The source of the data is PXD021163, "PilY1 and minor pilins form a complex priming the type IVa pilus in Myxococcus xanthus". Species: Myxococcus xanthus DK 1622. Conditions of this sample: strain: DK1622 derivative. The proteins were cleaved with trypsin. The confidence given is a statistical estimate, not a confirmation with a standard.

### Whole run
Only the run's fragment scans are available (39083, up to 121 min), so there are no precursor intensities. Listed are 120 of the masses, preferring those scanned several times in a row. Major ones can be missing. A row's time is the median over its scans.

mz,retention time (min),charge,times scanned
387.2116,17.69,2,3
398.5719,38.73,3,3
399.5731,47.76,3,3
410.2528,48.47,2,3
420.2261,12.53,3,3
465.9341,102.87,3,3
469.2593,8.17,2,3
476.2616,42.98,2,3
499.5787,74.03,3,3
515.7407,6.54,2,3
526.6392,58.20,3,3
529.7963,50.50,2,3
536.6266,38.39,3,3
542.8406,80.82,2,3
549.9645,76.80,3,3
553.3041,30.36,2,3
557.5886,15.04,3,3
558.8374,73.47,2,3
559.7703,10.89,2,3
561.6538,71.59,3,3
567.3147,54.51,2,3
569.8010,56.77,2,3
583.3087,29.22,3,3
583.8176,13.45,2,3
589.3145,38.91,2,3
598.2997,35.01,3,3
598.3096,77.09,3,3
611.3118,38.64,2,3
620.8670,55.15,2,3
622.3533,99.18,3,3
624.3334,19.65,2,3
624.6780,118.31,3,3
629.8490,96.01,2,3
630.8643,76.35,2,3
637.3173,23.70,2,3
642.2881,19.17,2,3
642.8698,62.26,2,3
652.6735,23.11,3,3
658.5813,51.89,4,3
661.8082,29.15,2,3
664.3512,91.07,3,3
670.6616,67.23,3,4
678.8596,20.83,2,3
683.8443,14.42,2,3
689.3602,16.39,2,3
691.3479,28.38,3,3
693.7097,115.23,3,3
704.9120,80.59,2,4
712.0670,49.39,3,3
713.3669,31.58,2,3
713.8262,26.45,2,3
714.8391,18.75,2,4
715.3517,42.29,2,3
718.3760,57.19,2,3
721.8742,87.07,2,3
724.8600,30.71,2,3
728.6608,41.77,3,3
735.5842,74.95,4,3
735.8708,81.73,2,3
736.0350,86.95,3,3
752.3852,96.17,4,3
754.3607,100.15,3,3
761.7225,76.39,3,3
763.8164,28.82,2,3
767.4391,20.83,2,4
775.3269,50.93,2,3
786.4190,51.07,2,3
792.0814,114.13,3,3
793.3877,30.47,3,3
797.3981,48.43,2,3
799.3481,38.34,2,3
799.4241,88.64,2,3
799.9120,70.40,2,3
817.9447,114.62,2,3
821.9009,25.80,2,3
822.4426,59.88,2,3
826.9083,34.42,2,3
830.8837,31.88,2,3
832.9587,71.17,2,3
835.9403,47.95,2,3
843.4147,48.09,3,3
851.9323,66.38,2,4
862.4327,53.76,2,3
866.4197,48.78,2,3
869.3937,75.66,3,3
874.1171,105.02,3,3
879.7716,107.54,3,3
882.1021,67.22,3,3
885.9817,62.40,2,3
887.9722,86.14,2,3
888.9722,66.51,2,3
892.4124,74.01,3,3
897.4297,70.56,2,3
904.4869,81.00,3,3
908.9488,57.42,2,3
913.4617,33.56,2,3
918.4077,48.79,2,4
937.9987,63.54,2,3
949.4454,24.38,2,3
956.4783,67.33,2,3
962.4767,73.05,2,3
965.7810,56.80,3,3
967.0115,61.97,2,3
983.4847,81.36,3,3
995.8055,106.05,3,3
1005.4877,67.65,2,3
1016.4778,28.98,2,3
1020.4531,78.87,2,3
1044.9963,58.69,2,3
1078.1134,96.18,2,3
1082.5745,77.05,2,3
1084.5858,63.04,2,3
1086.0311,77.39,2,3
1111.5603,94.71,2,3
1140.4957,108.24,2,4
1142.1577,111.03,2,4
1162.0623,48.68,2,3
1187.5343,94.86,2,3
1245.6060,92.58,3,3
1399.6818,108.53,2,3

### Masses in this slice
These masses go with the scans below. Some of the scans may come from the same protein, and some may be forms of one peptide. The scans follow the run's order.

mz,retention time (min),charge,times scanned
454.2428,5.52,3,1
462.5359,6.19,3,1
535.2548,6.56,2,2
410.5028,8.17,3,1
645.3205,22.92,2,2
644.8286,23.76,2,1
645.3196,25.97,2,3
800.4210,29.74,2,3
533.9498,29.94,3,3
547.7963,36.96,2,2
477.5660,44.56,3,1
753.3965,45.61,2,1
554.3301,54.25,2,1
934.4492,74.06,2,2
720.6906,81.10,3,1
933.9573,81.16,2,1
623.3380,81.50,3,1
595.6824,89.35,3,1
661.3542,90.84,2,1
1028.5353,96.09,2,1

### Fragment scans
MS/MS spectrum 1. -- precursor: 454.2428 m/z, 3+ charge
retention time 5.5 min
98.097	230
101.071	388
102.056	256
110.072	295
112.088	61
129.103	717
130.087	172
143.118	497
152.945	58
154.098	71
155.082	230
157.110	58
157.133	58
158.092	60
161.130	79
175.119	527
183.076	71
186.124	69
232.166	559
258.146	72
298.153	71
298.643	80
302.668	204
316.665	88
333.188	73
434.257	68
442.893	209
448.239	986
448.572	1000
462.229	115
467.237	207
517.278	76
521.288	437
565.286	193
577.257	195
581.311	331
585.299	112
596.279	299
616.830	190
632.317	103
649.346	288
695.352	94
Assignments:
175.119 → y1
434.257 → y3
521.288 → y4
649.346 → y5
517.278 → y8(2+)
581.311 → y9(2+)
616.830 → y10(2+)
157.110 → y1-H2O
158.092 → y1-NH3
632.317 → y5-NH3
316.665 → y5-NH3(2+)
183.076 → b2-NH3
467.237 → b4-NH3
596.279 → b5-NH3
298.153 → b5-H2O(2+)
298.643 → b5-NH3(2+)
695.352 → b6-NH3
101.071 → a1
448.239 → parent-H2O(3+)
448.572 → parent-NH3(3+)
102.056 → imm(E)
112.088 → imm(R-NH3)
What it could be:
* QAQREVQSMKR (99%)
Protein: Transporter, MotA/TolQ/ExbB proton channel family (MXAN_1448, Q1DCB8)
Probably mixed in: ALREDAKDEGTR (3+, m/z 454.23): y3 333.188, y4 462.229, y5 577.257, b5 585.299

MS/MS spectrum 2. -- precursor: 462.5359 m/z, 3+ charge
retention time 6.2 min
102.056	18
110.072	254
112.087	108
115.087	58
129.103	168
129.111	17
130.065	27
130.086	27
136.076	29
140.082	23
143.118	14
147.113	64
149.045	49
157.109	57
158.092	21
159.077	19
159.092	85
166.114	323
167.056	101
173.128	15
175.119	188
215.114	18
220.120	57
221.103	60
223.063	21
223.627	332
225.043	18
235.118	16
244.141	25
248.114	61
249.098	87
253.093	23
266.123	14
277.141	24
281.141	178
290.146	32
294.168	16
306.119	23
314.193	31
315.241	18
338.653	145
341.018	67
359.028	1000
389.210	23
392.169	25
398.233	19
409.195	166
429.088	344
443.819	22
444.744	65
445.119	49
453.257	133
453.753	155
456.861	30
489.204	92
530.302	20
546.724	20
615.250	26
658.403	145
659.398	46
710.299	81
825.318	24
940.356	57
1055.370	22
Assignments:
175.119 → y1
166.114 → y2(2+)
223.627 → y3(2+)
281.141 → y4(2+)
338.653 → y5(2+)
489.204 → y7(2+)
546.724 → y8(2+)
615.250 → y9(2+)
294.168 → b2
409.195 → b3
710.299 → b5
940.356 → b7
157.109 → y1-H2O
158.092 → y1-NH3
314.193 → y2-NH3
215.114 → y3-NH3(2+)
277.141 → b2-NH3
392.169 → b3-NH3
129.111 → a1
456.861 → parent-NH3(3+)
110.072 → imm(H)
112.087 → imm(R-NH3)
159.092 → imm(W)
What it could be:
* RHDWDDDDRR (99%)
Protein: Lipoprotein (MXAN_6421, Q1CYH8)

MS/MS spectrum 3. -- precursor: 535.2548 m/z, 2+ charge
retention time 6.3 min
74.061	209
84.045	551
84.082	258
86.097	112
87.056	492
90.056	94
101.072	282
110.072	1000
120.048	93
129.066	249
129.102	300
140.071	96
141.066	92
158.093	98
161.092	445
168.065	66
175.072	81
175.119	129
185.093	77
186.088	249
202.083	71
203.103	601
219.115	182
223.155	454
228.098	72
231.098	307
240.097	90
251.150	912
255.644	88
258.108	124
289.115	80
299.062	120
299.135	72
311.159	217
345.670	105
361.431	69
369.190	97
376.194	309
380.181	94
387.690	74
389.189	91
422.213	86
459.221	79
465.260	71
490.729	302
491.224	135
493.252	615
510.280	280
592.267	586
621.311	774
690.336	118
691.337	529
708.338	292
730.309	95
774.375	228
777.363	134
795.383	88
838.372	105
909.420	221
Assignments:
90.056 → y1
161.092 → y2
251.150 → b2
422.213 → b5
493.252 → b6
621.311 → b7
311.159 → b7(2+)
708.338 → b8
795.383 → b9
909.420 → b10
490.729 → b11(2+)
258.108 → y3-NH3
690.336 → b8-H2O
345.670 → b8-H2O(2+)
777.363 → b9-H2O
389.189 → b9-H2O(2+)
223.155 → a2
465.260 → a6
129.066 → internal-GA
158.093 → internal-NA-CO
175.072 → internal-SS
186.088 → internal-NA
202.083 → internal-SN
289.115 → internal-SSN
84.045 → imm(Q-NH3)
86.097 → imm(L/I)
87.056 → imm(N)
101.072 → imm(Q)
110.072 → imm(H)
What it could be:
* HLGGGAQSSNAA (99%)
Protein: Transporter, MotA/TolQ/ExbB proton channel family (MXAN_1448, Q1DCB8)

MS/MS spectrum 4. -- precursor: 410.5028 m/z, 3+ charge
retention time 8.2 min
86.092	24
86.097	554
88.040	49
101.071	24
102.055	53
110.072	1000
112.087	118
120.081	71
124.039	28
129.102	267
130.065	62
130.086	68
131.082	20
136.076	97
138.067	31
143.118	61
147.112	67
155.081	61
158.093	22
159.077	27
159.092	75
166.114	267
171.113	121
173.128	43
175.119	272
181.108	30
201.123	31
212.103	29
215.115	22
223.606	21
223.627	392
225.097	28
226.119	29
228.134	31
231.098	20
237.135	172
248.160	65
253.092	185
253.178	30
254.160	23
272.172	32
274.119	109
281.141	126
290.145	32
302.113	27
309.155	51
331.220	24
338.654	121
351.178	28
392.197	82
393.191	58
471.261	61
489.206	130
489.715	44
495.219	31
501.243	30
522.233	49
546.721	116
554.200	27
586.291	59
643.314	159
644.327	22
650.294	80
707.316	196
Against scan 2, this peptide measures about 156.10 Da lighter. Recurring here: that scan's y1, y2(2+), y3(2+), y4(2+), y5(2+), y7(2+) and y8(2+). Shifted by that mass: scan 2's b3 to 253.092 (b2 here), b5 to 554.200 (b4 here).
Assignments:
175.119 → y1
331.220 → y2
166.114 → y2(2+)
223.627 → y3(2+)
281.141 → y4(2+)
338.654 → y5(2+)
489.206 → y7(2+)
546.721 → y8(2+)
253.092 → b2
554.200 → b4
158.093 → y1-NH3
215.115 → y3-NH3(2+)
225.097 → a2
274.119 → internal-DW-CO
302.113 → internal-DW
88.040 → imm(D)
110.072 → imm(H)
112.087 → imm(R-NH3)
159.092 → imm(W)
What it could be:
* HDWDDDDRR (99%)
Protein: Lipoprotein (MXAN_6421, Q1CYH8)

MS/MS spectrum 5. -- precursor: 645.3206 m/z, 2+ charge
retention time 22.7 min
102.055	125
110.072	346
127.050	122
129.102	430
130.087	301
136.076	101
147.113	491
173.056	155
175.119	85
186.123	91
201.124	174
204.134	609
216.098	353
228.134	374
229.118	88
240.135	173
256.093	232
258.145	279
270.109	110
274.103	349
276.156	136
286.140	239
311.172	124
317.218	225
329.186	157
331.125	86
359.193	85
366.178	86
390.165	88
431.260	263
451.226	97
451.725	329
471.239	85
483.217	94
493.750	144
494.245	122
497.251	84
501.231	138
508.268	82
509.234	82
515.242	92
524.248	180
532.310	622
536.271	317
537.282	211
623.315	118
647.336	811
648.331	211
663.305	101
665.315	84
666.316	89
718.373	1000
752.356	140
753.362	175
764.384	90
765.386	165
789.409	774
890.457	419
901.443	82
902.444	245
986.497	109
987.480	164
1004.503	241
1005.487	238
Assignments:
147.113 → y1
204.134 → y2
317.218 → y3
431.260 → y4
532.310 → y5
647.336 → y6
718.373 → y7
789.409 → y8
890.457 → y9
1004.503 → y10
173.056 → b2
286.140 → b3
501.231 → b5
129.102 → y1-H2O
130.087 → y1-NH3
186.123 → y2-H2O
986.497 → y10-H2O
987.480 → y10-NH3
493.750 → y10-H2O(2+)
494.245 → y10-NH3(2+)
483.217 → b5-H2O
258.145 → a3
201.124 → internal-DL-CO
216.098 → internal-NT
228.134 → internal-LN
229.118 → internal-DL
331.125 → internal-N(deam)TN
What it could be:
* GDLNTAAN(deam)TNLGK (99%)
Protein: Transporter, MotA/TolQ/ExbB proton channel family (MXAN_1448, Q1DCB8)

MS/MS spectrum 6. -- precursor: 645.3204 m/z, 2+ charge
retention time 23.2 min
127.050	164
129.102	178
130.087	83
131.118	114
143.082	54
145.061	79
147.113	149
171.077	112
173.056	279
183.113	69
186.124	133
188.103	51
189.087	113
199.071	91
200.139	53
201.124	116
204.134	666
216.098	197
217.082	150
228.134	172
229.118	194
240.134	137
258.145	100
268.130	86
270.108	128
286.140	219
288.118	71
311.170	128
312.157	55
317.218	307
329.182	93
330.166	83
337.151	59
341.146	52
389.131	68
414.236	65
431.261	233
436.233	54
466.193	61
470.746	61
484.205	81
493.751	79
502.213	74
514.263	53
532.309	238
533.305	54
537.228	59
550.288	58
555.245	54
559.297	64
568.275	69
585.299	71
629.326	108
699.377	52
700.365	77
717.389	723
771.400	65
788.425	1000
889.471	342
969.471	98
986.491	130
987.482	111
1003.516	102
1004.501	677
Same precursor as scan 5. A modification may sit on another residue here, which would move the fragments between the two sites. The peaks in common include that scan's b2, b3, y1, y2, y3, y4, y5 and y10.
Assignments:
147.113 → y1
204.134 → y2
317.218 → y3
431.261 → y4
532.309 → y5
717.389 → y7
788.425 → y8
889.471 → y9
1004.501 → y10
559.297 → y11(2+)
173.056 → b2
286.140 → b3
502.213 → b5
129.102 → y1-H2O
130.087 → y1-NH3
186.124 → y2-H2O
414.236 → y4-NH3
629.326 → y6-NH3
699.377 → y7-H2O
700.365 → y7-NH3
771.400 → y8-NH3
436.233 → y9-H2O(2+)
986.491 → y10-H2O
987.482 → y10-NH3
493.751 → y10-H2O(2+)
550.288 → y11-H2O(2+)
268.130 → b3-H2O
484.205 → b5-H2O
555.245 → b6-H2O
145.061 → a2
258.145 → a3
143.082 → internal-AA
188.103 → internal-NT-CO
189.087 → internal-N(deam)T-CO
199.071 → internal-N(deam)T-H2O
200.139 → internal-NL-CO
201.124 → internal-DL-CO
216.098 → internal-NT
217.082 → internal-N(deam)T
228.134 → internal-NL
229.118 → internal-DL
270.108 → internal-N(deam)TA-H2O
288.118 → internal-N(deam)TA
311.170 → internal-TNL-H2O
312.157 → internal-LN(deam)T-H2O
329.182 → internal-TNL
330.166 → internal-LN(deam)T
What it could be:
* GDLN(deam)TAANTNLGK (99%)
Protein: Transporter, MotA/TolQ/ExbB proton channel family (MXAN_1448, Q1DCB8)

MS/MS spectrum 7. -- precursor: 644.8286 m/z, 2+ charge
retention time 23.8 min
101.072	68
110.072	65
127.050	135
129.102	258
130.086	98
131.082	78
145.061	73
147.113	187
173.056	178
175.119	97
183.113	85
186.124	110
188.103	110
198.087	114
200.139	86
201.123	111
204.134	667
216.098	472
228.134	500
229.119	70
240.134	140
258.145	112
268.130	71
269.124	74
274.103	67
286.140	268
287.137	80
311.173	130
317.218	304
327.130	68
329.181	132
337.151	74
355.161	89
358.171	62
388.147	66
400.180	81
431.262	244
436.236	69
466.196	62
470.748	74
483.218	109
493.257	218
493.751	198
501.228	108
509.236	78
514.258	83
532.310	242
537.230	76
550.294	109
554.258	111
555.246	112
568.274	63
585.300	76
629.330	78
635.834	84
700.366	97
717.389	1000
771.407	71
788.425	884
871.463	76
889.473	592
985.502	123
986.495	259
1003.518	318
Relative to scan 6, this peptide measures about 0.98 Da lighter. Shared peaks include scan 6's y1, y2, y3, y4, y5, y7, y8 and y9. Shifted by that mass: scan 6's b5 to 501.228, y10 to 1003.518.
Assignments:
147.113 → y1
204.134 → y2
317.218 → y3
431.262 → y4
532.310 → y5
717.389 → y7
788.425 → y8
889.473 → y9
1003.518 → y10
173.056 → b2
286.140 → b3
400.180 → b4
501.228 → b5
129.102 → y1-H2O
130.086 → y1-NH3
186.124 → y2-H2O
629.330 → y6-NH3
700.366 → y7-NH3
771.407 → y8-NH3
871.463 → y9-H2O
436.236 → y9-H2O(2+)
985.502 → y10-H2O
986.495 → y10-NH3
493.257 → y10-H2O(2+)
493.751 → y10-NH3(2+)
550.294 → y11-NH3(2+)
268.130 → b3-H2O
483.218 → b5-H2O
554.258 → b6-H2O
555.246 → b6-NH3
145.061 → a2
258.145 → a3
188.103 → internal-NT-CO
198.087 → internal-NT-H2O
200.139 → internal-LN-CO
201.123 → internal-DL-CO
216.098 → internal-NT
228.134 → internal-LN
229.119 → internal-DL
269.124 → internal-NTA-H2O
287.137 → internal-NTA
311.173 → internal-LNT-H2O
329.181 → internal-LNT
358.171 → internal-NTAA
What it could be:
* GDLNTAANTNLGK (99%)
Protein: Transporter, MotA/TolQ/ExbB proton channel family (MXAN_1448, Q1DCB8)

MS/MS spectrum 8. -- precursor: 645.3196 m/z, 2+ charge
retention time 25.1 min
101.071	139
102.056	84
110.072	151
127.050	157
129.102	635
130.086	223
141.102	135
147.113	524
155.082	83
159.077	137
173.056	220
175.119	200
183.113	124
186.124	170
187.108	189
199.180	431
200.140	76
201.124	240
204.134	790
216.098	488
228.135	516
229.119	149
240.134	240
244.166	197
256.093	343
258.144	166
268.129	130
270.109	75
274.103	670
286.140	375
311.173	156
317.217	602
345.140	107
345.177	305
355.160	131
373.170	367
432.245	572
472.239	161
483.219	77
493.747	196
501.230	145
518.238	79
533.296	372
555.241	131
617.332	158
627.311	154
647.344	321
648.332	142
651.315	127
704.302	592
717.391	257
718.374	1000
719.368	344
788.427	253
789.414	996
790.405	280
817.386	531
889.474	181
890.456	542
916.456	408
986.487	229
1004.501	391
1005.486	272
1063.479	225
Same precursor as scan 6, but 2 min later. A modification may sit on another residue here, which would move the fragments between the two sites. Shared peaks include that scan's b2, b3, y1, y2, y3 and y10.
Assignments:
147.113 → y1
204.134 → y2
317.217 → y3
432.245 → y4
533.296 → y5
647.344 → y6
718.374 → y7
789.414 → y8
890.456 → y9
1004.501 → y10
173.056 → b2
286.140 → b3
501.230 → b5
129.102 → y1-H2O
130.086 → y1-NH3
186.124 → y2-H2O
187.108 → y2-NH3
986.487 → y10-H2O
493.747 → y10-H2O(2+)
268.129 → b3-H2O
483.219 → b5-H2O
555.241 → b6-NH3
258.144 → a3
200.140 → internal-LN-CO
201.124 → internal-DL-CO
216.098 → internal-NT
228.135 → internal-LN
229.119 → internal-DL
What it could be:
* GDLNTAANTN(deam)LGK (98%)
Protein: Transporter, MotA/TolQ/ExbB proton channel family (MXAN_1448, Q1DCB8)

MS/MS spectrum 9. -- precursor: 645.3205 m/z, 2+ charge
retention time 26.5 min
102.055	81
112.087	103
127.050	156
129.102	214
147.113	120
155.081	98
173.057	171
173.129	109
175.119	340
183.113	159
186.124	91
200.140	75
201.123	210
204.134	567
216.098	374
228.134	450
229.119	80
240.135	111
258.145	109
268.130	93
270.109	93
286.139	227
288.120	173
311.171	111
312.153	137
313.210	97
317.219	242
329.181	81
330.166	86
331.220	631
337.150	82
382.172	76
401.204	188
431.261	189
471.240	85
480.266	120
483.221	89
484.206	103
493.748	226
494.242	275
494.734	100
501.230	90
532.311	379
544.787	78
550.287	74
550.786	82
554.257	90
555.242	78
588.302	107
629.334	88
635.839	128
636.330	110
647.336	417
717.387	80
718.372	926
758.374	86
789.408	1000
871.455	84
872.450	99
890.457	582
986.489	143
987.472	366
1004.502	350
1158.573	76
The same precursor as scan 5, but 4 min later. Shared peaks include that scan's y3, y4, y5, y6, y7, y8, y9 and y10.
Assignments:
147.113 → y1
204.134 → y2
317.219 → y3
431.261 → y4
532.311 → y5
647.336 → y6
718.372 → y7
789.408 → y8
890.457 → y9
1004.502 → y10
173.057 → b2
286.139 → b3
501.230 → b5
129.102 → y1-H2O
186.124 → y2-H2O
872.450 → y9-H2O
986.489 → y10-H2O
987.472 → y10-NH3
493.748 → y10-H2O(2+)
494.242 → y10-NH3(2+)
550.287 → y11-H2O(2+)
550.786 → y11-NH3(2+)
268.130 → b3-H2O
382.172 → b4-H2O
483.221 → b5-H2O
484.206 → b5-NH3
554.257 → b6-H2O
555.242 → b6-NH3
258.145 → a3
200.140 → internal-LN-CO
201.123 → internal-DL-CO
216.098 → internal-NT
228.134 → internal-LN
229.119 → internal-DL
270.109 → internal-AN(deam)T-H2O
288.120 → internal-AN(deam)T
311.171 → internal-LNT-H2O
329.181 → internal-LNT
What it could be:
* GDLNTAAN(deam)TNLGK (99%)
Protein: Transporter, MotA/TolQ/ExbB proton channel family (MXAN_1448, Q1DCB8)

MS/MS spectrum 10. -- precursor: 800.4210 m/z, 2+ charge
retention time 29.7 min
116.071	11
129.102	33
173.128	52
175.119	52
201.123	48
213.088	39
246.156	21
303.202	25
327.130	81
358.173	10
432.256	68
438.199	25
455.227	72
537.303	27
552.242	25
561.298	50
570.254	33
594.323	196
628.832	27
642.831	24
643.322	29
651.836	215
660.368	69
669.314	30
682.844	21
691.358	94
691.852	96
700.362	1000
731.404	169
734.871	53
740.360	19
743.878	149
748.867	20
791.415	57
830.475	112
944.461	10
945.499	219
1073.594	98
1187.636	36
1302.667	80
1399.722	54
Assignments:
175.119 → y1
246.156 → y2
432.256 → y4
561.298 → y5
660.368 → y6
731.404 → y7
830.475 → y8
945.499 → y9
1073.594 → y10
537.303 → y10(2+)
1187.636 → y11
594.323 → y11(2+)
1302.667 → y12
651.836 → y12(2+)
1399.722 → y13
700.362 → y13(2+)
743.878 → y14(2+)
201.123 → b2
642.831 → y12-H2O(2+)
643.322 → y12-NH3(2+)
691.358 → y13-H2O(2+)
691.852 → y13-NH3(2+)
734.871 → y14-H2O(2+)
173.128 → a2
791.415 → parent-H2O(2+)
213.088 → internal-PN(deam)
327.130 → internal-PN(deam)N
358.173 → internal-N(deam)NK
455.227 → internal-PN(deam)NK
570.254 → internal-PN(deam)NKD
What it could be:
* ISPN(deam)NKDVAVESVAR (98%)
Protein: Transporter, MotA/TolQ/ExbB proton channel family (MXAN_1448, Q1DCB8)

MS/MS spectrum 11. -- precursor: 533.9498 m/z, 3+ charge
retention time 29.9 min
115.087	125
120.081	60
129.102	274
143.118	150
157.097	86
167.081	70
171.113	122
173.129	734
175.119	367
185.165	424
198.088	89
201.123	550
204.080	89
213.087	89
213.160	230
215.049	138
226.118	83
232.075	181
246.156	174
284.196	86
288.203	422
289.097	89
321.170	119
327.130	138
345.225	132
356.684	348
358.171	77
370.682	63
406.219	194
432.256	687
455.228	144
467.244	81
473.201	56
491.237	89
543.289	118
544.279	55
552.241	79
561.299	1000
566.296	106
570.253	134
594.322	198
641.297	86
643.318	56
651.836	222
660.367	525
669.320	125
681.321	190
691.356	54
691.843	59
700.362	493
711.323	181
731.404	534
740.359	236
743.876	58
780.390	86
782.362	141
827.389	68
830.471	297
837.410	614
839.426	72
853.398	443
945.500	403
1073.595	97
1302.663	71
Same neutral mass as scan 10, in a different charge state and at about the same time. The peaks in common include scan 10's y8, y9, y10, y11(2+), y12, y12(2+), y13(2+) and y14(2+).
Assignments:
175.119 → y1
246.156 → y2
345.225 → y3
432.256 → y4
561.299 → y5
660.367 → y6
731.404 → y7
830.471 → y8
945.500 → y9
1073.595 → y10
594.322 → y11(2+)
1302.663 → y12
651.836 → y12(2+)
700.362 → y13(2+)
467.244 → y13(3+)
743.876 → y14(2+)
201.123 → b2
543.289 → y5-H2O
643.318 → y12-NH3(2+)
691.356 → y13-H2O(2+)
691.843 → y13-NH3(2+)
173.129 → a2
143.118 → internal-VA-CO
171.113 → internal-VA
213.087 → internal-PN(deam)
327.130 → internal-PN(deam)N
358.171 → internal-N(deam)NK
455.228 → internal-PN(deam)NK
473.201 → internal-N(deam)NKD
570.253 → internal-PN(deam)NKD
669.320 → internal-PN(deam)NKDV
What it could be:
* ISPN(deam)NKDVAVESVAR (95%)
Protein: Transporter, MotA/TolQ/ExbB proton channel family (MXAN_1448, Q1DCB8)

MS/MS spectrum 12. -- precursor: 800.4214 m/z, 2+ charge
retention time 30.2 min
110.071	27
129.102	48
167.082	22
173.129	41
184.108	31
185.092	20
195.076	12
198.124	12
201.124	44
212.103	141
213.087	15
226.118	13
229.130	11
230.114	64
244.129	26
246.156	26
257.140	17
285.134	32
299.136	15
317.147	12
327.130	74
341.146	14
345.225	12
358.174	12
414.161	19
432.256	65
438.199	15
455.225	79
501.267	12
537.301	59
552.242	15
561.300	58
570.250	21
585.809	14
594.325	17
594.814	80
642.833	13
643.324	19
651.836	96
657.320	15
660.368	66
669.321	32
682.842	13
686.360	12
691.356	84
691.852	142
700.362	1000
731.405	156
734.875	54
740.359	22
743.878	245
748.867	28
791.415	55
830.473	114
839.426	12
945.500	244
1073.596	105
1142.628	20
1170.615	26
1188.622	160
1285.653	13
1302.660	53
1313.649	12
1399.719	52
The same neutral mass as scan 11, at another charge and at about the same time. A modification may sit on another residue here, which would move the fragments between the two sites. The peaks in common include that scan's y7, y8, y9, y10, y12, y12(2+), y13(2+) and y14(2+).
Assignments:
246.156 → y2
345.225 → y3
432.256 → y4
561.300 → y5
660.368 → y6
731.405 → y7
830.473 → y8
945.500 → y9
1073.596 → y10
537.301 → y10(2+)
1188.622 → y11
594.814 → y11(2+)
1302.660 → y12
651.836 → y12(2+)
1399.719 → y13
700.362 → y13(2+)
743.878 → y14(2+)
201.124 → b2
229.130 → y2-NH3
1170.615 → y11-H2O
585.809 → y11-H2O(2+)
642.833 → y12-H2O(2+)
643.324 → y12-NH3(2+)
691.356 → y13-H2O(2+)
691.852 → y13-NH3(2+)
734.875 → y14-H2O(2+)
173.129 → a2
791.415 → parent-H2O(2+)
167.082 → internal-SP-H2O
184.108 → internal-PN-CO
185.092 → internal-SP
212.103 → internal-PN
244.129 → internal-N(deam)K
299.136 → internal-SPN
327.130 → internal-PNN(deam)
358.174 → internal-NN(deam)K
414.161 → internal-SPNN(deam)
455.225 → internal-PNN(deam)K
570.250 → internal-PNN(deam)KD
669.321 → internal-PNN(deam)KDV
What it could be:
* ISPNN(deam)KDVAVESVAR (95%)
Protein: Transporter, MotA/TolQ/ExbB proton channel family (MXAN_1448, Q1DCB8)

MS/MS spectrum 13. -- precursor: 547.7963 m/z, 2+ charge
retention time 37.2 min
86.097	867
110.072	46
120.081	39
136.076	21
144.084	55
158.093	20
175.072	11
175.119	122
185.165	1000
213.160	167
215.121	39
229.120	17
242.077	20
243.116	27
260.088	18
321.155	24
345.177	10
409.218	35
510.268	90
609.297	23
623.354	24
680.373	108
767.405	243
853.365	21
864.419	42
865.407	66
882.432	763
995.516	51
Assignments:
175.119 → y1
409.218 → y3
510.268 → y4
623.354 → y5
680.373 → y6
767.405 → y7
882.432 → y8
995.516 → y9
213.160 → b2
158.093 → y1-NH3
321.155 → y2-NH3
864.419 → y8-H2O
865.407 → y8-NH3
185.165 → a2
229.120 → internal-IN(deam)
242.077 → internal-N(deam)SG-H2O
260.088 → internal-N(deam)SG
86.097 → imm(L/I)
136.076 → imm(Y)
What it could be:
* VIN(deam)SGLTAYR (99%)
Protein: Transporter, MotA/TolQ/ExbB proton channel family (MXAN_1448, Q1DCB8)

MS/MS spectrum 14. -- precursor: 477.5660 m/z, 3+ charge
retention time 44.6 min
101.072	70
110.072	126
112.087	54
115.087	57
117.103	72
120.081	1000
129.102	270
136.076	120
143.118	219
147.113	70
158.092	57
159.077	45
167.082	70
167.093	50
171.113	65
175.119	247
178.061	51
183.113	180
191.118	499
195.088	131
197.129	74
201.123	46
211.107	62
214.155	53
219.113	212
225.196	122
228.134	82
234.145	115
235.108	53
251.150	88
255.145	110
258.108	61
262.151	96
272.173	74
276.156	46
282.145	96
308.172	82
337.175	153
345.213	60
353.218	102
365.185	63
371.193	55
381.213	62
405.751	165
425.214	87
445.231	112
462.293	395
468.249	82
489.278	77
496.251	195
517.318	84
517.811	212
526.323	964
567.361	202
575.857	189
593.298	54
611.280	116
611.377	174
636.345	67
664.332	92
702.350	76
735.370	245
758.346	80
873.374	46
Assignments:
175.119 → y1
262.151 → y2
425.214 → y3
496.251 → y4
611.280 → y5
758.346 → y6
873.374 → y7
195.088 → b2
308.172 → b3
445.231 → b4
337.175 → b6(2+)
158.092 → y1-NH3
167.093 → a2
110.072 → imm(H)
112.087 → imm(R-NH3)
120.081 → imm(F)
136.076 → imm(Y)
What it could be:
* GHLHLDFDAYSR (99%)
Protein: Lipoprotein (MXAN_6421, Q1CYH8)

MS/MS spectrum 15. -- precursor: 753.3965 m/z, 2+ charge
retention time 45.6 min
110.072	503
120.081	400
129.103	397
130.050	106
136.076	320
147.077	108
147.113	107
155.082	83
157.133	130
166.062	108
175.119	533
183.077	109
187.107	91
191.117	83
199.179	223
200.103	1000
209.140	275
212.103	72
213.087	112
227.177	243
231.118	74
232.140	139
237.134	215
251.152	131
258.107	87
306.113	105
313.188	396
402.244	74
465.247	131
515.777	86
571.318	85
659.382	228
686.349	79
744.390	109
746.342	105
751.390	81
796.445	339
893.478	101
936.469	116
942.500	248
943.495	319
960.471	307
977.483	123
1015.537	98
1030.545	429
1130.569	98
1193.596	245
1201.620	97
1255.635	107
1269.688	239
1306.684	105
Assignments:
175.119 → y1
659.382 → y6
796.445 → y7
943.495 → y8
1030.545 → y9
515.777 → y9(2+)
1193.596 → y10
1306.684 → y11
200.103 → b2
313.188 → b3
183.077 → b2-NH3
744.390 → parent-H2O(2+)
187.107 → internal-SV
110.072 → imm(H)
120.081 → imm(F)
136.076 → imm(Y)
What it could be:
* AQLYSFHSVVAQR (99%)
Protein: FAD-binding monooxygenase, PheA/TfdB family (MXAN_1594, Q1DBX7)
Probably mixed in: GTM(ox)AGLTLDNDAVGR (2+, m/z 753.86): y2 232.140, b3 306.113, y4 402.244, y7 746.342, y9 960.471, y12 1201.620

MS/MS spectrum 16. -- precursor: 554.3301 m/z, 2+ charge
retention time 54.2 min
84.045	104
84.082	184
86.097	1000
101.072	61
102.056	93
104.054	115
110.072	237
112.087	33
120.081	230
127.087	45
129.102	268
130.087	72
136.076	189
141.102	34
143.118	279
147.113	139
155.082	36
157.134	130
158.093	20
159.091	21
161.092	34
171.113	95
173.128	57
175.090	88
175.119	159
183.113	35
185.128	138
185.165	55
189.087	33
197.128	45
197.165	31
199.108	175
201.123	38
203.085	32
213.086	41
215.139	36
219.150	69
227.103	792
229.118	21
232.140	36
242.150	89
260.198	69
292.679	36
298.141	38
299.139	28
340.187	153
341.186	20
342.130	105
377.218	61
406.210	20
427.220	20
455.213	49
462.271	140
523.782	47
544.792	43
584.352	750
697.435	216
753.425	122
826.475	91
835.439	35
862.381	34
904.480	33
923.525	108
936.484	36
Assignments:
175.119 → y1
584.352 → y5
292.679 → y5(2+)
697.435 → y6
826.475 → y7
923.525 → y8
462.271 → y8(2+)
185.128 → b2
158.093 → y1-NH3
157.134 → a2
298.141 → internal-APE
340.187 → internal-PEI
84.045 → imm(E-H2O)
86.097 → imm(L/I)
102.056 → imm(E)
112.087 → imm(R-NH3)
What it could be:
* LAPEIPVNVR (99%)
Protein: Uncharacterized protein (MXAN_4441, Q1D411)

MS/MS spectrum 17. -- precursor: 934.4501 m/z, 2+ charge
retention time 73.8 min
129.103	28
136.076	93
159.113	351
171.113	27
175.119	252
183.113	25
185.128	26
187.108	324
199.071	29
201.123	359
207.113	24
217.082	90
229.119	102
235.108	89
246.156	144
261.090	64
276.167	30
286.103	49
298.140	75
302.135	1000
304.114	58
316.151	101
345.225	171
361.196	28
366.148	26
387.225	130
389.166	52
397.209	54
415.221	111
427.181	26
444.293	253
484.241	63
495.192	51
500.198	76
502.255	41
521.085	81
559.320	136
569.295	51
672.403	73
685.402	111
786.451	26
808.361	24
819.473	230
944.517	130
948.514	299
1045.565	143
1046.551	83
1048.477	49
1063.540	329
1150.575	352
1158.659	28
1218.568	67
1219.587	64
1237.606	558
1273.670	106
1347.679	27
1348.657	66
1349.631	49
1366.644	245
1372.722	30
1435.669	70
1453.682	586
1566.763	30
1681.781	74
Assignments:
175.119 → y1
246.156 → y2
345.225 → y3
444.293 → y4
559.320 → y5
672.403 → y6
819.473 → y7
948.514 → y8
1063.540 → y9
1150.575 → y10
1237.606 → y11
1366.644 → y12
1453.682 → y13
1566.763 → y14
1681.781 → y15
187.108 → b2
302.135 → b3
415.221 → b4
502.255 → b5
1219.587 → y11-H2O
1349.631 → y12-NH3
1435.669 → y13-H2O
397.209 → b4-H2O
484.241 → b5-H2O
159.113 → a2
387.225 → a4
171.113 → internal-VA
183.113 → internal-IS-H2O
199.071 → internal-SE-H2O
201.123 → internal-IS
217.082 → internal-SE
229.119 → internal-DI
286.103 → internal-SES-H2O
298.140 → internal-DIS-H2O
304.114 → internal-SES
316.151 → internal-DIS
What it could be:
* SVDISESSN(deam)EFLDVVAR (99%)
Protein: Transporter, MotA/TolQ/ExbB proton channel family (MXAN_1448, Q1DCB8)

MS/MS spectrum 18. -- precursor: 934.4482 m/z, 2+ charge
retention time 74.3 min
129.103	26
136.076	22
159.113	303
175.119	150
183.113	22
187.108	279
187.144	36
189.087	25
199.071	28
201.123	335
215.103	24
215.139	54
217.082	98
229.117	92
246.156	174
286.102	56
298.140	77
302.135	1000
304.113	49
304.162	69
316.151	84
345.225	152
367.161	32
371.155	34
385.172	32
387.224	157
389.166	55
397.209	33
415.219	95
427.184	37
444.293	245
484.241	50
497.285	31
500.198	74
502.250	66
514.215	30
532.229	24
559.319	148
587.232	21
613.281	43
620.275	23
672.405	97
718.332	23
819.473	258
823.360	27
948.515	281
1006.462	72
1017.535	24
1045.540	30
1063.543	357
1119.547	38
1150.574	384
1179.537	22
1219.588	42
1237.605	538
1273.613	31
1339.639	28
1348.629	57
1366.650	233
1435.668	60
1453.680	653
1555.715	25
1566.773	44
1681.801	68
The same precursor as scan 17. The peaks in common include scan 17's y8, y9, y10, y11, y12, y13, y14 and y15.
Assignments:
175.119 → y1
246.156 → y2
345.225 → y3
444.293 → y4
559.319 → y5
672.405 → y6
819.473 → y7
948.515 → y8
1063.543 → y9
1150.574 → y10
1237.605 → y11
1366.650 → y12
1453.680 → y13
1566.773 → y14
1681.801 → y15
187.108 → b2
302.135 → b3
415.219 → b4
502.250 → b5
718.332 → b7
1045.540 → y9-H2O
1219.588 → y11-H2O
1348.629 → y12-H2O
1435.668 → y13-H2O
397.209 → b4-H2O
484.241 → b5-H2O
613.281 → b6-H2O
159.113 → a2
387.224 → a4
183.113 → internal-IS-H2O
189.087 → internal-SE-CO
199.071 → internal-SE-H2O
201.123 → internal-IS
215.103 → internal-VD
217.082 → internal-SE
229.117 → internal-DI
286.102 → internal-SES-H2O
298.140 → internal-DIS-H2O
304.113 → internal-SES
316.151 → internal-DIS
What it could be:
* SVDISESSN(deam)EFLDVVAR (99%)
Protein: Transporter, MotA/TolQ/ExbB proton channel family (MXAN_1448, Q1DCB8)

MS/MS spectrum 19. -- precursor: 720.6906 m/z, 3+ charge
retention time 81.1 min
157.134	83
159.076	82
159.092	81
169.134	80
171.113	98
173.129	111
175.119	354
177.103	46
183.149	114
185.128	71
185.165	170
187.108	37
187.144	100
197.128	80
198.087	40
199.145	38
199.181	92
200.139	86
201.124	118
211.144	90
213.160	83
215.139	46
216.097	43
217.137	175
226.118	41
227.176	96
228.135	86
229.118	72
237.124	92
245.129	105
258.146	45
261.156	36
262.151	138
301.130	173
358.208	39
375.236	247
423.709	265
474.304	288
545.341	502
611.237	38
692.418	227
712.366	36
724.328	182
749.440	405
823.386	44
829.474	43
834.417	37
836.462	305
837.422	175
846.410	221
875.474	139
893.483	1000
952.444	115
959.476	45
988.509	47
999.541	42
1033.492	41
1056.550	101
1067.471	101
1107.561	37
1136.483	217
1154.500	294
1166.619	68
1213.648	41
Assignments:
175.119 → y1
262.151 → y2
375.236 → y3
474.304 → y4
545.341 → y5
692.418 → y6
749.440 → y7
836.462 → y8
893.483 → y9
159.076 → b2
216.097 → b3
611.237 → b6
724.328 → b7
837.422 → b8
952.444 → b9
1067.471 → b10
1154.500 → b11
245.129 → y2-NH3
358.208 → y3-NH3
875.474 → y9-H2O
198.087 → b3-H2O
1136.483 → b11-H2O
171.113 → internal-LG
173.129 → internal-SL-CO
185.165 → internal-VL-CO
199.181 → internal-LL-CO
201.124 → internal-SL
213.160 → internal-VL
227.176 → internal-LL
229.118 → internal-LD
258.146 → internal-SLG
What it could be:
* ASGEEHLLDDSLGSGFAVLSR (99%)
Protein: FAD-binding monooxygenase, PheA/TfdB family (MXAN_1594, Q1DBX7)

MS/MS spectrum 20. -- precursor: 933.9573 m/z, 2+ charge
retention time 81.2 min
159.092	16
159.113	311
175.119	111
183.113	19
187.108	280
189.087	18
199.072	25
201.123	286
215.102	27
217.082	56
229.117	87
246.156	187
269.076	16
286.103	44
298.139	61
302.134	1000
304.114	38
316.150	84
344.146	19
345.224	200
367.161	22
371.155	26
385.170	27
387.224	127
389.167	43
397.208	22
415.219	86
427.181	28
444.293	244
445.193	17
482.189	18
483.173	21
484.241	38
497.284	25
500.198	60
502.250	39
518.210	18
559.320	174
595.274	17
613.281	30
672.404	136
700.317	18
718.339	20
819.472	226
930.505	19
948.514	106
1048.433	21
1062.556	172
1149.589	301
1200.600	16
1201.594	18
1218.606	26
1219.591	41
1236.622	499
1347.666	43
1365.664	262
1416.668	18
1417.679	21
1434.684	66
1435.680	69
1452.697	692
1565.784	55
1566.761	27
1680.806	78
Relative to scan 18, this peptide measures about 0.98 Da lighter. The peaks in common include scan 18's y1, y2, y3, y4, y5, y6, y7 and y8. Shifted by that mass: that scan's y9 to 1062.556, y10 to 1149.589, y11 to 1236.622, y12 to 1365.664, y13 to 1452.697.
Assignments:
175.119 → y1
246.156 → y2
345.224 → y3
444.293 → y4
559.320 → y5
672.404 → y6
819.472 → y7
948.514 → y8
1062.556 → y9
1149.589 → y10
1236.622 → y11
1365.664 → y12
1452.697 → y13
1565.784 → y14
1680.806 → y15
187.108 → b2
302.134 → b3
415.219 → b4
502.250 → b5
1048.433 → b10
930.505 → y8-H2O
1218.606 → y11-H2O
1219.591 → y11-NH3
1434.684 → y13-H2O
1435.680 → y13-NH3
397.208 → b4-H2O
484.241 → b5-H2O
613.281 → b6-H2O
700.317 → b7-H2O
159.113 → a2
387.224 → a4
183.113 → internal-IS-H2O
189.087 → internal-SE-CO
199.072 → internal-SE-H2O
201.123 → internal-IS
215.102 → internal-VD
217.082 → internal-SE
229.117 → internal-DI
286.103 → internal-SES-H2O
298.139 → internal-DIS-H2O
304.114 → internal-SES
316.150 → internal-DIS
445.193 → internal-DISE
What it could be:
* SVDISESSNEFLDVVAR (99%)
Protein: Transporter, MotA/TolQ/ExbB proton channel family (MXAN_1448, Q1DCB8)

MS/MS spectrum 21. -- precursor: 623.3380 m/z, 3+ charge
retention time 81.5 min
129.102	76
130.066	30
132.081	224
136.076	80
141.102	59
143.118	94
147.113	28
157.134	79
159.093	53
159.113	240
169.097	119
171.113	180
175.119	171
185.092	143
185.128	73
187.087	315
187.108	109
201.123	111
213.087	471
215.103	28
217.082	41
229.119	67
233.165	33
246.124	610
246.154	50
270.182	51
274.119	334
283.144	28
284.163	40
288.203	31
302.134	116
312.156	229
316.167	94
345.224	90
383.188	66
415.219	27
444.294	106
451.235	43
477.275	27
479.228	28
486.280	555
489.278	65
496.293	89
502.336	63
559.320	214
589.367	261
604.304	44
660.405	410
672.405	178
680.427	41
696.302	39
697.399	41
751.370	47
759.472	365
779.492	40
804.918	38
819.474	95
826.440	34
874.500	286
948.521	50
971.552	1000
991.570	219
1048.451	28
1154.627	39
Assignments:
175.119 → y1
246.154 → y2
496.293 → y4
680.427 → y6
779.492 → y7
991.570 → y9
1154.627 → y10
171.113 → b2
270.182 → b3
143.118 → a2
136.076 → imm(Y)
What it could be:
* VAVEPAFYPDVALLHAR (60%)
* VAVEPAFYPDVALIHAR (30%)
These differ only by I and L, which have the same mass.
Protein: Glutaconate CoA-transferase family, subunit A (MXAN_4264, Q1D4I4)
Probably mixed in: SVDISESSNEFLDVVAR (3+, m/z 622.97): b2 187.108, b3 302.134, y3 345.224, b4 415.219, y4 444.294, y5 559.320, y6 672.405, y7 819.474, y8 948.521, b10 1048.451

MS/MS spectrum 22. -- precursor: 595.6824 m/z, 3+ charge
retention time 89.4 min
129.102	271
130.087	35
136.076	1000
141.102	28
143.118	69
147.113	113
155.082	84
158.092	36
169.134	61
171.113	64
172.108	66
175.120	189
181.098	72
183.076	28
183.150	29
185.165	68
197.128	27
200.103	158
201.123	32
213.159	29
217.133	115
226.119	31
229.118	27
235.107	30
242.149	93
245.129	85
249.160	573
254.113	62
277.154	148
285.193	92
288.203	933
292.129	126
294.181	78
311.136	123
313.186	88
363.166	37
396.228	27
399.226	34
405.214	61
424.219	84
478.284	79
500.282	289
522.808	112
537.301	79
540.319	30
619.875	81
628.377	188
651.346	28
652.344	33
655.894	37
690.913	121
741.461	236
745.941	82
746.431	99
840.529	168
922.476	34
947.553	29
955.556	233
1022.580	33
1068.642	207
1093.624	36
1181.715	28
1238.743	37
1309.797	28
Assignments:
175.120 → y1
288.203 → y2
500.282 → y4
628.377 → y5
741.461 → y6
840.529 → y7
955.556 → y8
478.284 → y8(2+)
1068.642 → y9
1181.715 → y10
1238.743 → y11
619.875 → y11(2+)
690.913 → y13(2+)
277.154 → b2
405.214 → b3
158.092 → y1-NH3
745.941 → y14-H2O(2+)
746.431 → y14-NH3(2+)
249.160 → a2
143.118 → internal-GL-CO
171.113 → internal-GL
172.108 → internal-QA-CO
185.165 → internal-VL-CO
200.103 → internal-QA
201.123 → internal-LD-CO
213.159 → internal-VL
229.118 → internal-LD
242.149 → internal-AGL
292.129 → internal-YQ
313.186 → internal-AAGL
363.166 → internal-YQA
399.226 → internal-GLLD
136.076 → imm(Y)
What it could be:
* IYQAAGLLDVLKPDLR (99%)
Protein: FAD-binding monooxygenase, PheA/TfdB family (MXAN_1594, Q1DBX7)

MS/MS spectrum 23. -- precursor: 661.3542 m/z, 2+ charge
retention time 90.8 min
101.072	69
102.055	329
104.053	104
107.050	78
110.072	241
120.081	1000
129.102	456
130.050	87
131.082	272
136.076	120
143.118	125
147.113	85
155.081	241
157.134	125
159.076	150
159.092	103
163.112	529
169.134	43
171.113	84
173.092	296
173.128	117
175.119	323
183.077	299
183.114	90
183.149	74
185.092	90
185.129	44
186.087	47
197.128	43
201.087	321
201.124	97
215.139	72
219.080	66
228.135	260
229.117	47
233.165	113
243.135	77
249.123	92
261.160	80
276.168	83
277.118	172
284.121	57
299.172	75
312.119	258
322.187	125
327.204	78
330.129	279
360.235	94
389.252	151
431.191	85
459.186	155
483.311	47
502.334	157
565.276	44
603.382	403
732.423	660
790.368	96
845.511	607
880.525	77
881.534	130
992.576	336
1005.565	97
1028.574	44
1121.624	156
Assignments:
175.119 → y1
276.168 → y2
389.252 → y3
502.334 → y4
603.382 → y5
732.423 → y6
845.511 → y7
992.576 → y8
1121.624 → y9
201.087 → b2
330.129 → b3
183.077 → b2-H2O
312.119 → b3-H2O
459.186 → b4-H2O
102.055 → a1
173.092 → a2
197.128 → internal-TL-H2O
215.139 → internal-TL
233.165 → internal-FL-CO
243.135 → internal-LE
249.123 → internal-EF-CO
261.160 → internal-FL
277.118 → internal-EF
120.081 → imm(F)
What it could be:
* EAEFLETLLTR (99%)
Protein: Glutaconate CoA-transferase family, subunit A (MXAN_4264, Q1D4I4)

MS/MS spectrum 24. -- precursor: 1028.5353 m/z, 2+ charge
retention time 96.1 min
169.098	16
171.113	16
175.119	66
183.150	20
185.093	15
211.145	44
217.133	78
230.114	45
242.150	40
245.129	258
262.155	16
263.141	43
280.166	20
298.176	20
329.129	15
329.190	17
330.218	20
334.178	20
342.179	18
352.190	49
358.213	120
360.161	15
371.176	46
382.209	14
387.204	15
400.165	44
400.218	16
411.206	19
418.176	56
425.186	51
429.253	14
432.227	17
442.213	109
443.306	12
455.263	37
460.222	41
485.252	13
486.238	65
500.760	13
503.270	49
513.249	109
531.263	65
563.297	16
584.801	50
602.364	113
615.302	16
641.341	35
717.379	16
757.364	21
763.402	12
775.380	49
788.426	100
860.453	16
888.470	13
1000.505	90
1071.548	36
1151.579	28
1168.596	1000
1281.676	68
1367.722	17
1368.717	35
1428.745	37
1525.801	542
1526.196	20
Assignments:
175.119 → y1
602.364 → y6
788.426 → y8
1000.505 → y10
500.760 → y10(2+)
1071.548 → y11
1168.596 → y12
584.801 → y12(2+)
1281.676 → y13
641.341 → y13(2+)
1428.745 → y14
1525.801 → y15
763.402 → y15(2+)
230.114 → b3
418.176 → b5
531.263 → b6
775.380 → b8
888.470 → b9
1151.579 → y12-NH3
400.165 → b5-H2O
513.249 → b6-H2O
757.364 → b8-H2O
169.098 → internal-PA
171.113 → internal-GL
183.150 → internal-LP-CO
211.145 → internal-LP
217.133 → internal-PF-CO
242.150 → internal-GLA
245.129 → internal-PF
358.213 → internal-LPF
429.253 → internal-FIPA
455.263 → internal-PFIP
What it could be:
* AASMGLPFIPAPDADVSGLAR (99%)
Protein: Glutaconate CoA-transferase family, subunit A (MXAN_4264, Q1D4I4)

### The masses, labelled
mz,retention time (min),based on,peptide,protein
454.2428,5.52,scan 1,QAQREVQSMKR,"Transporter, MotA/TolQ/ExbB proton channel family (Q1DCB8)"
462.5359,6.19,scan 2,RHDWDDDDRR,Lipoprotein (Q1CYH8)
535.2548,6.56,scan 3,HLGGGAQSSNAA,"Transporter, MotA/TolQ/ExbB proton channel family (Q1DCB8)"
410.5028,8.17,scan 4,HDWDDDDRR,Lipoprotein (Q1CYH8)
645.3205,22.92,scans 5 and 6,GDLN(deam)TAANTNLGK,"Transporter, MotA/TolQ/ExbB proton channel family (Q1DCB8)"
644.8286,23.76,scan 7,GDLNTAANTNLGK,"Transporter, MotA/TolQ/ExbB proton channel family (Q1DCB8)"
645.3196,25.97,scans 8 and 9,GDLNTAAN(deam)TNLGK,"Transporter, MotA/TolQ/ExbB proton channel family (Q1DCB8)"
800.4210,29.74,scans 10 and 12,ISPN(deam)NKDVAVESVAR,"Transporter, MotA/TolQ/ExbB proton channel family (Q1DCB8)"
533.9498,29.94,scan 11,ISPN(deam)NKDVAVESVAR,"Transporter, MotA/TolQ/ExbB proton channel family (Q1DCB8)"
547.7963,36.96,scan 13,VIN(deam)SGLTAYR,"Transporter, MotA/TolQ/ExbB proton channel family (Q1DCB8)"
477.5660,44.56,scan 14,GHLHLDFDAYSR,Lipoprotein (Q1CYH8)
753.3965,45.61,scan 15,AQLYSFHSVVAQR,"FAD-binding monooxygenase, PheA/TfdB family (Q1DBX7)"
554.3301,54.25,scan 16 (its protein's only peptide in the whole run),LAPEIPVNVR,Uncharacterized protein (Q1D411) (rests on one peptide)
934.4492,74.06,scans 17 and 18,SVDISESSN(deam)EFLDVVAR,"Transporter, MotA/TolQ/ExbB proton channel family (Q1DCB8)"
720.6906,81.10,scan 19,ASGEEHLLDDSLGSGFAVLSR,"FAD-binding monooxygenase, PheA/TfdB family (Q1DBX7)"
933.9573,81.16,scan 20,SVDISESSNEFLDVVAR,"Transporter, MotA/TolQ/ExbB proton channel family (Q1DCB8)"
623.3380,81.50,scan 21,VAVEPAFYPDVALLHAR (I or L uncertain),"Glutaconate CoA-transferase family, subunit A (Q1D4I4)"
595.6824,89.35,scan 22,IYQAAGLLDVLKPDLR,"FAD-binding monooxygenase, PheA/TfdB family (Q1DBX7)"
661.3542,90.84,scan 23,EAEFLETLLTR,"Glutaconate CoA-transferase family, subunit A (Q1D4I4)"
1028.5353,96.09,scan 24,AASMGLPFIPAPDADVSGLAR,"Glutaconate CoA-transferase family, subunit A (Q1D4I4)"

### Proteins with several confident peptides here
- Scans 1, 3, 5, 6, 7, 8, 9, 10, 11, 12, 13, 17, 18 and 20: 6 peptides of Transporter, MotA/TolQ/ExbB proton channel family (MXAN_1448, Q1DCB8). These scans cover residues 62-74, 82-106, 111-121 and 199-227 of its 227 residues.
- Scans 2, 4 and 14: 3 peptides of Lipoprotein (MXAN_6421, Q1CYH8). These scans cover residues 86-97 and 110-119 of its 134 residues.
- Scans 15, 19 and 22: 3 peptides of FAD-binding monooxygenase, PheA/TfdB family (MXAN_1594, Q1DBX7). These scans cover residues 58-73, 265-277 and 421-441 of its 525 residues.
- Scans 21, 23 and 24: 3 peptides of Glutaconate CoA-transferase family, subunit A (MXAN_4264, Q1D4I4). These scans cover residues 115-135, 151-167 and 252-262 of its 265 residues.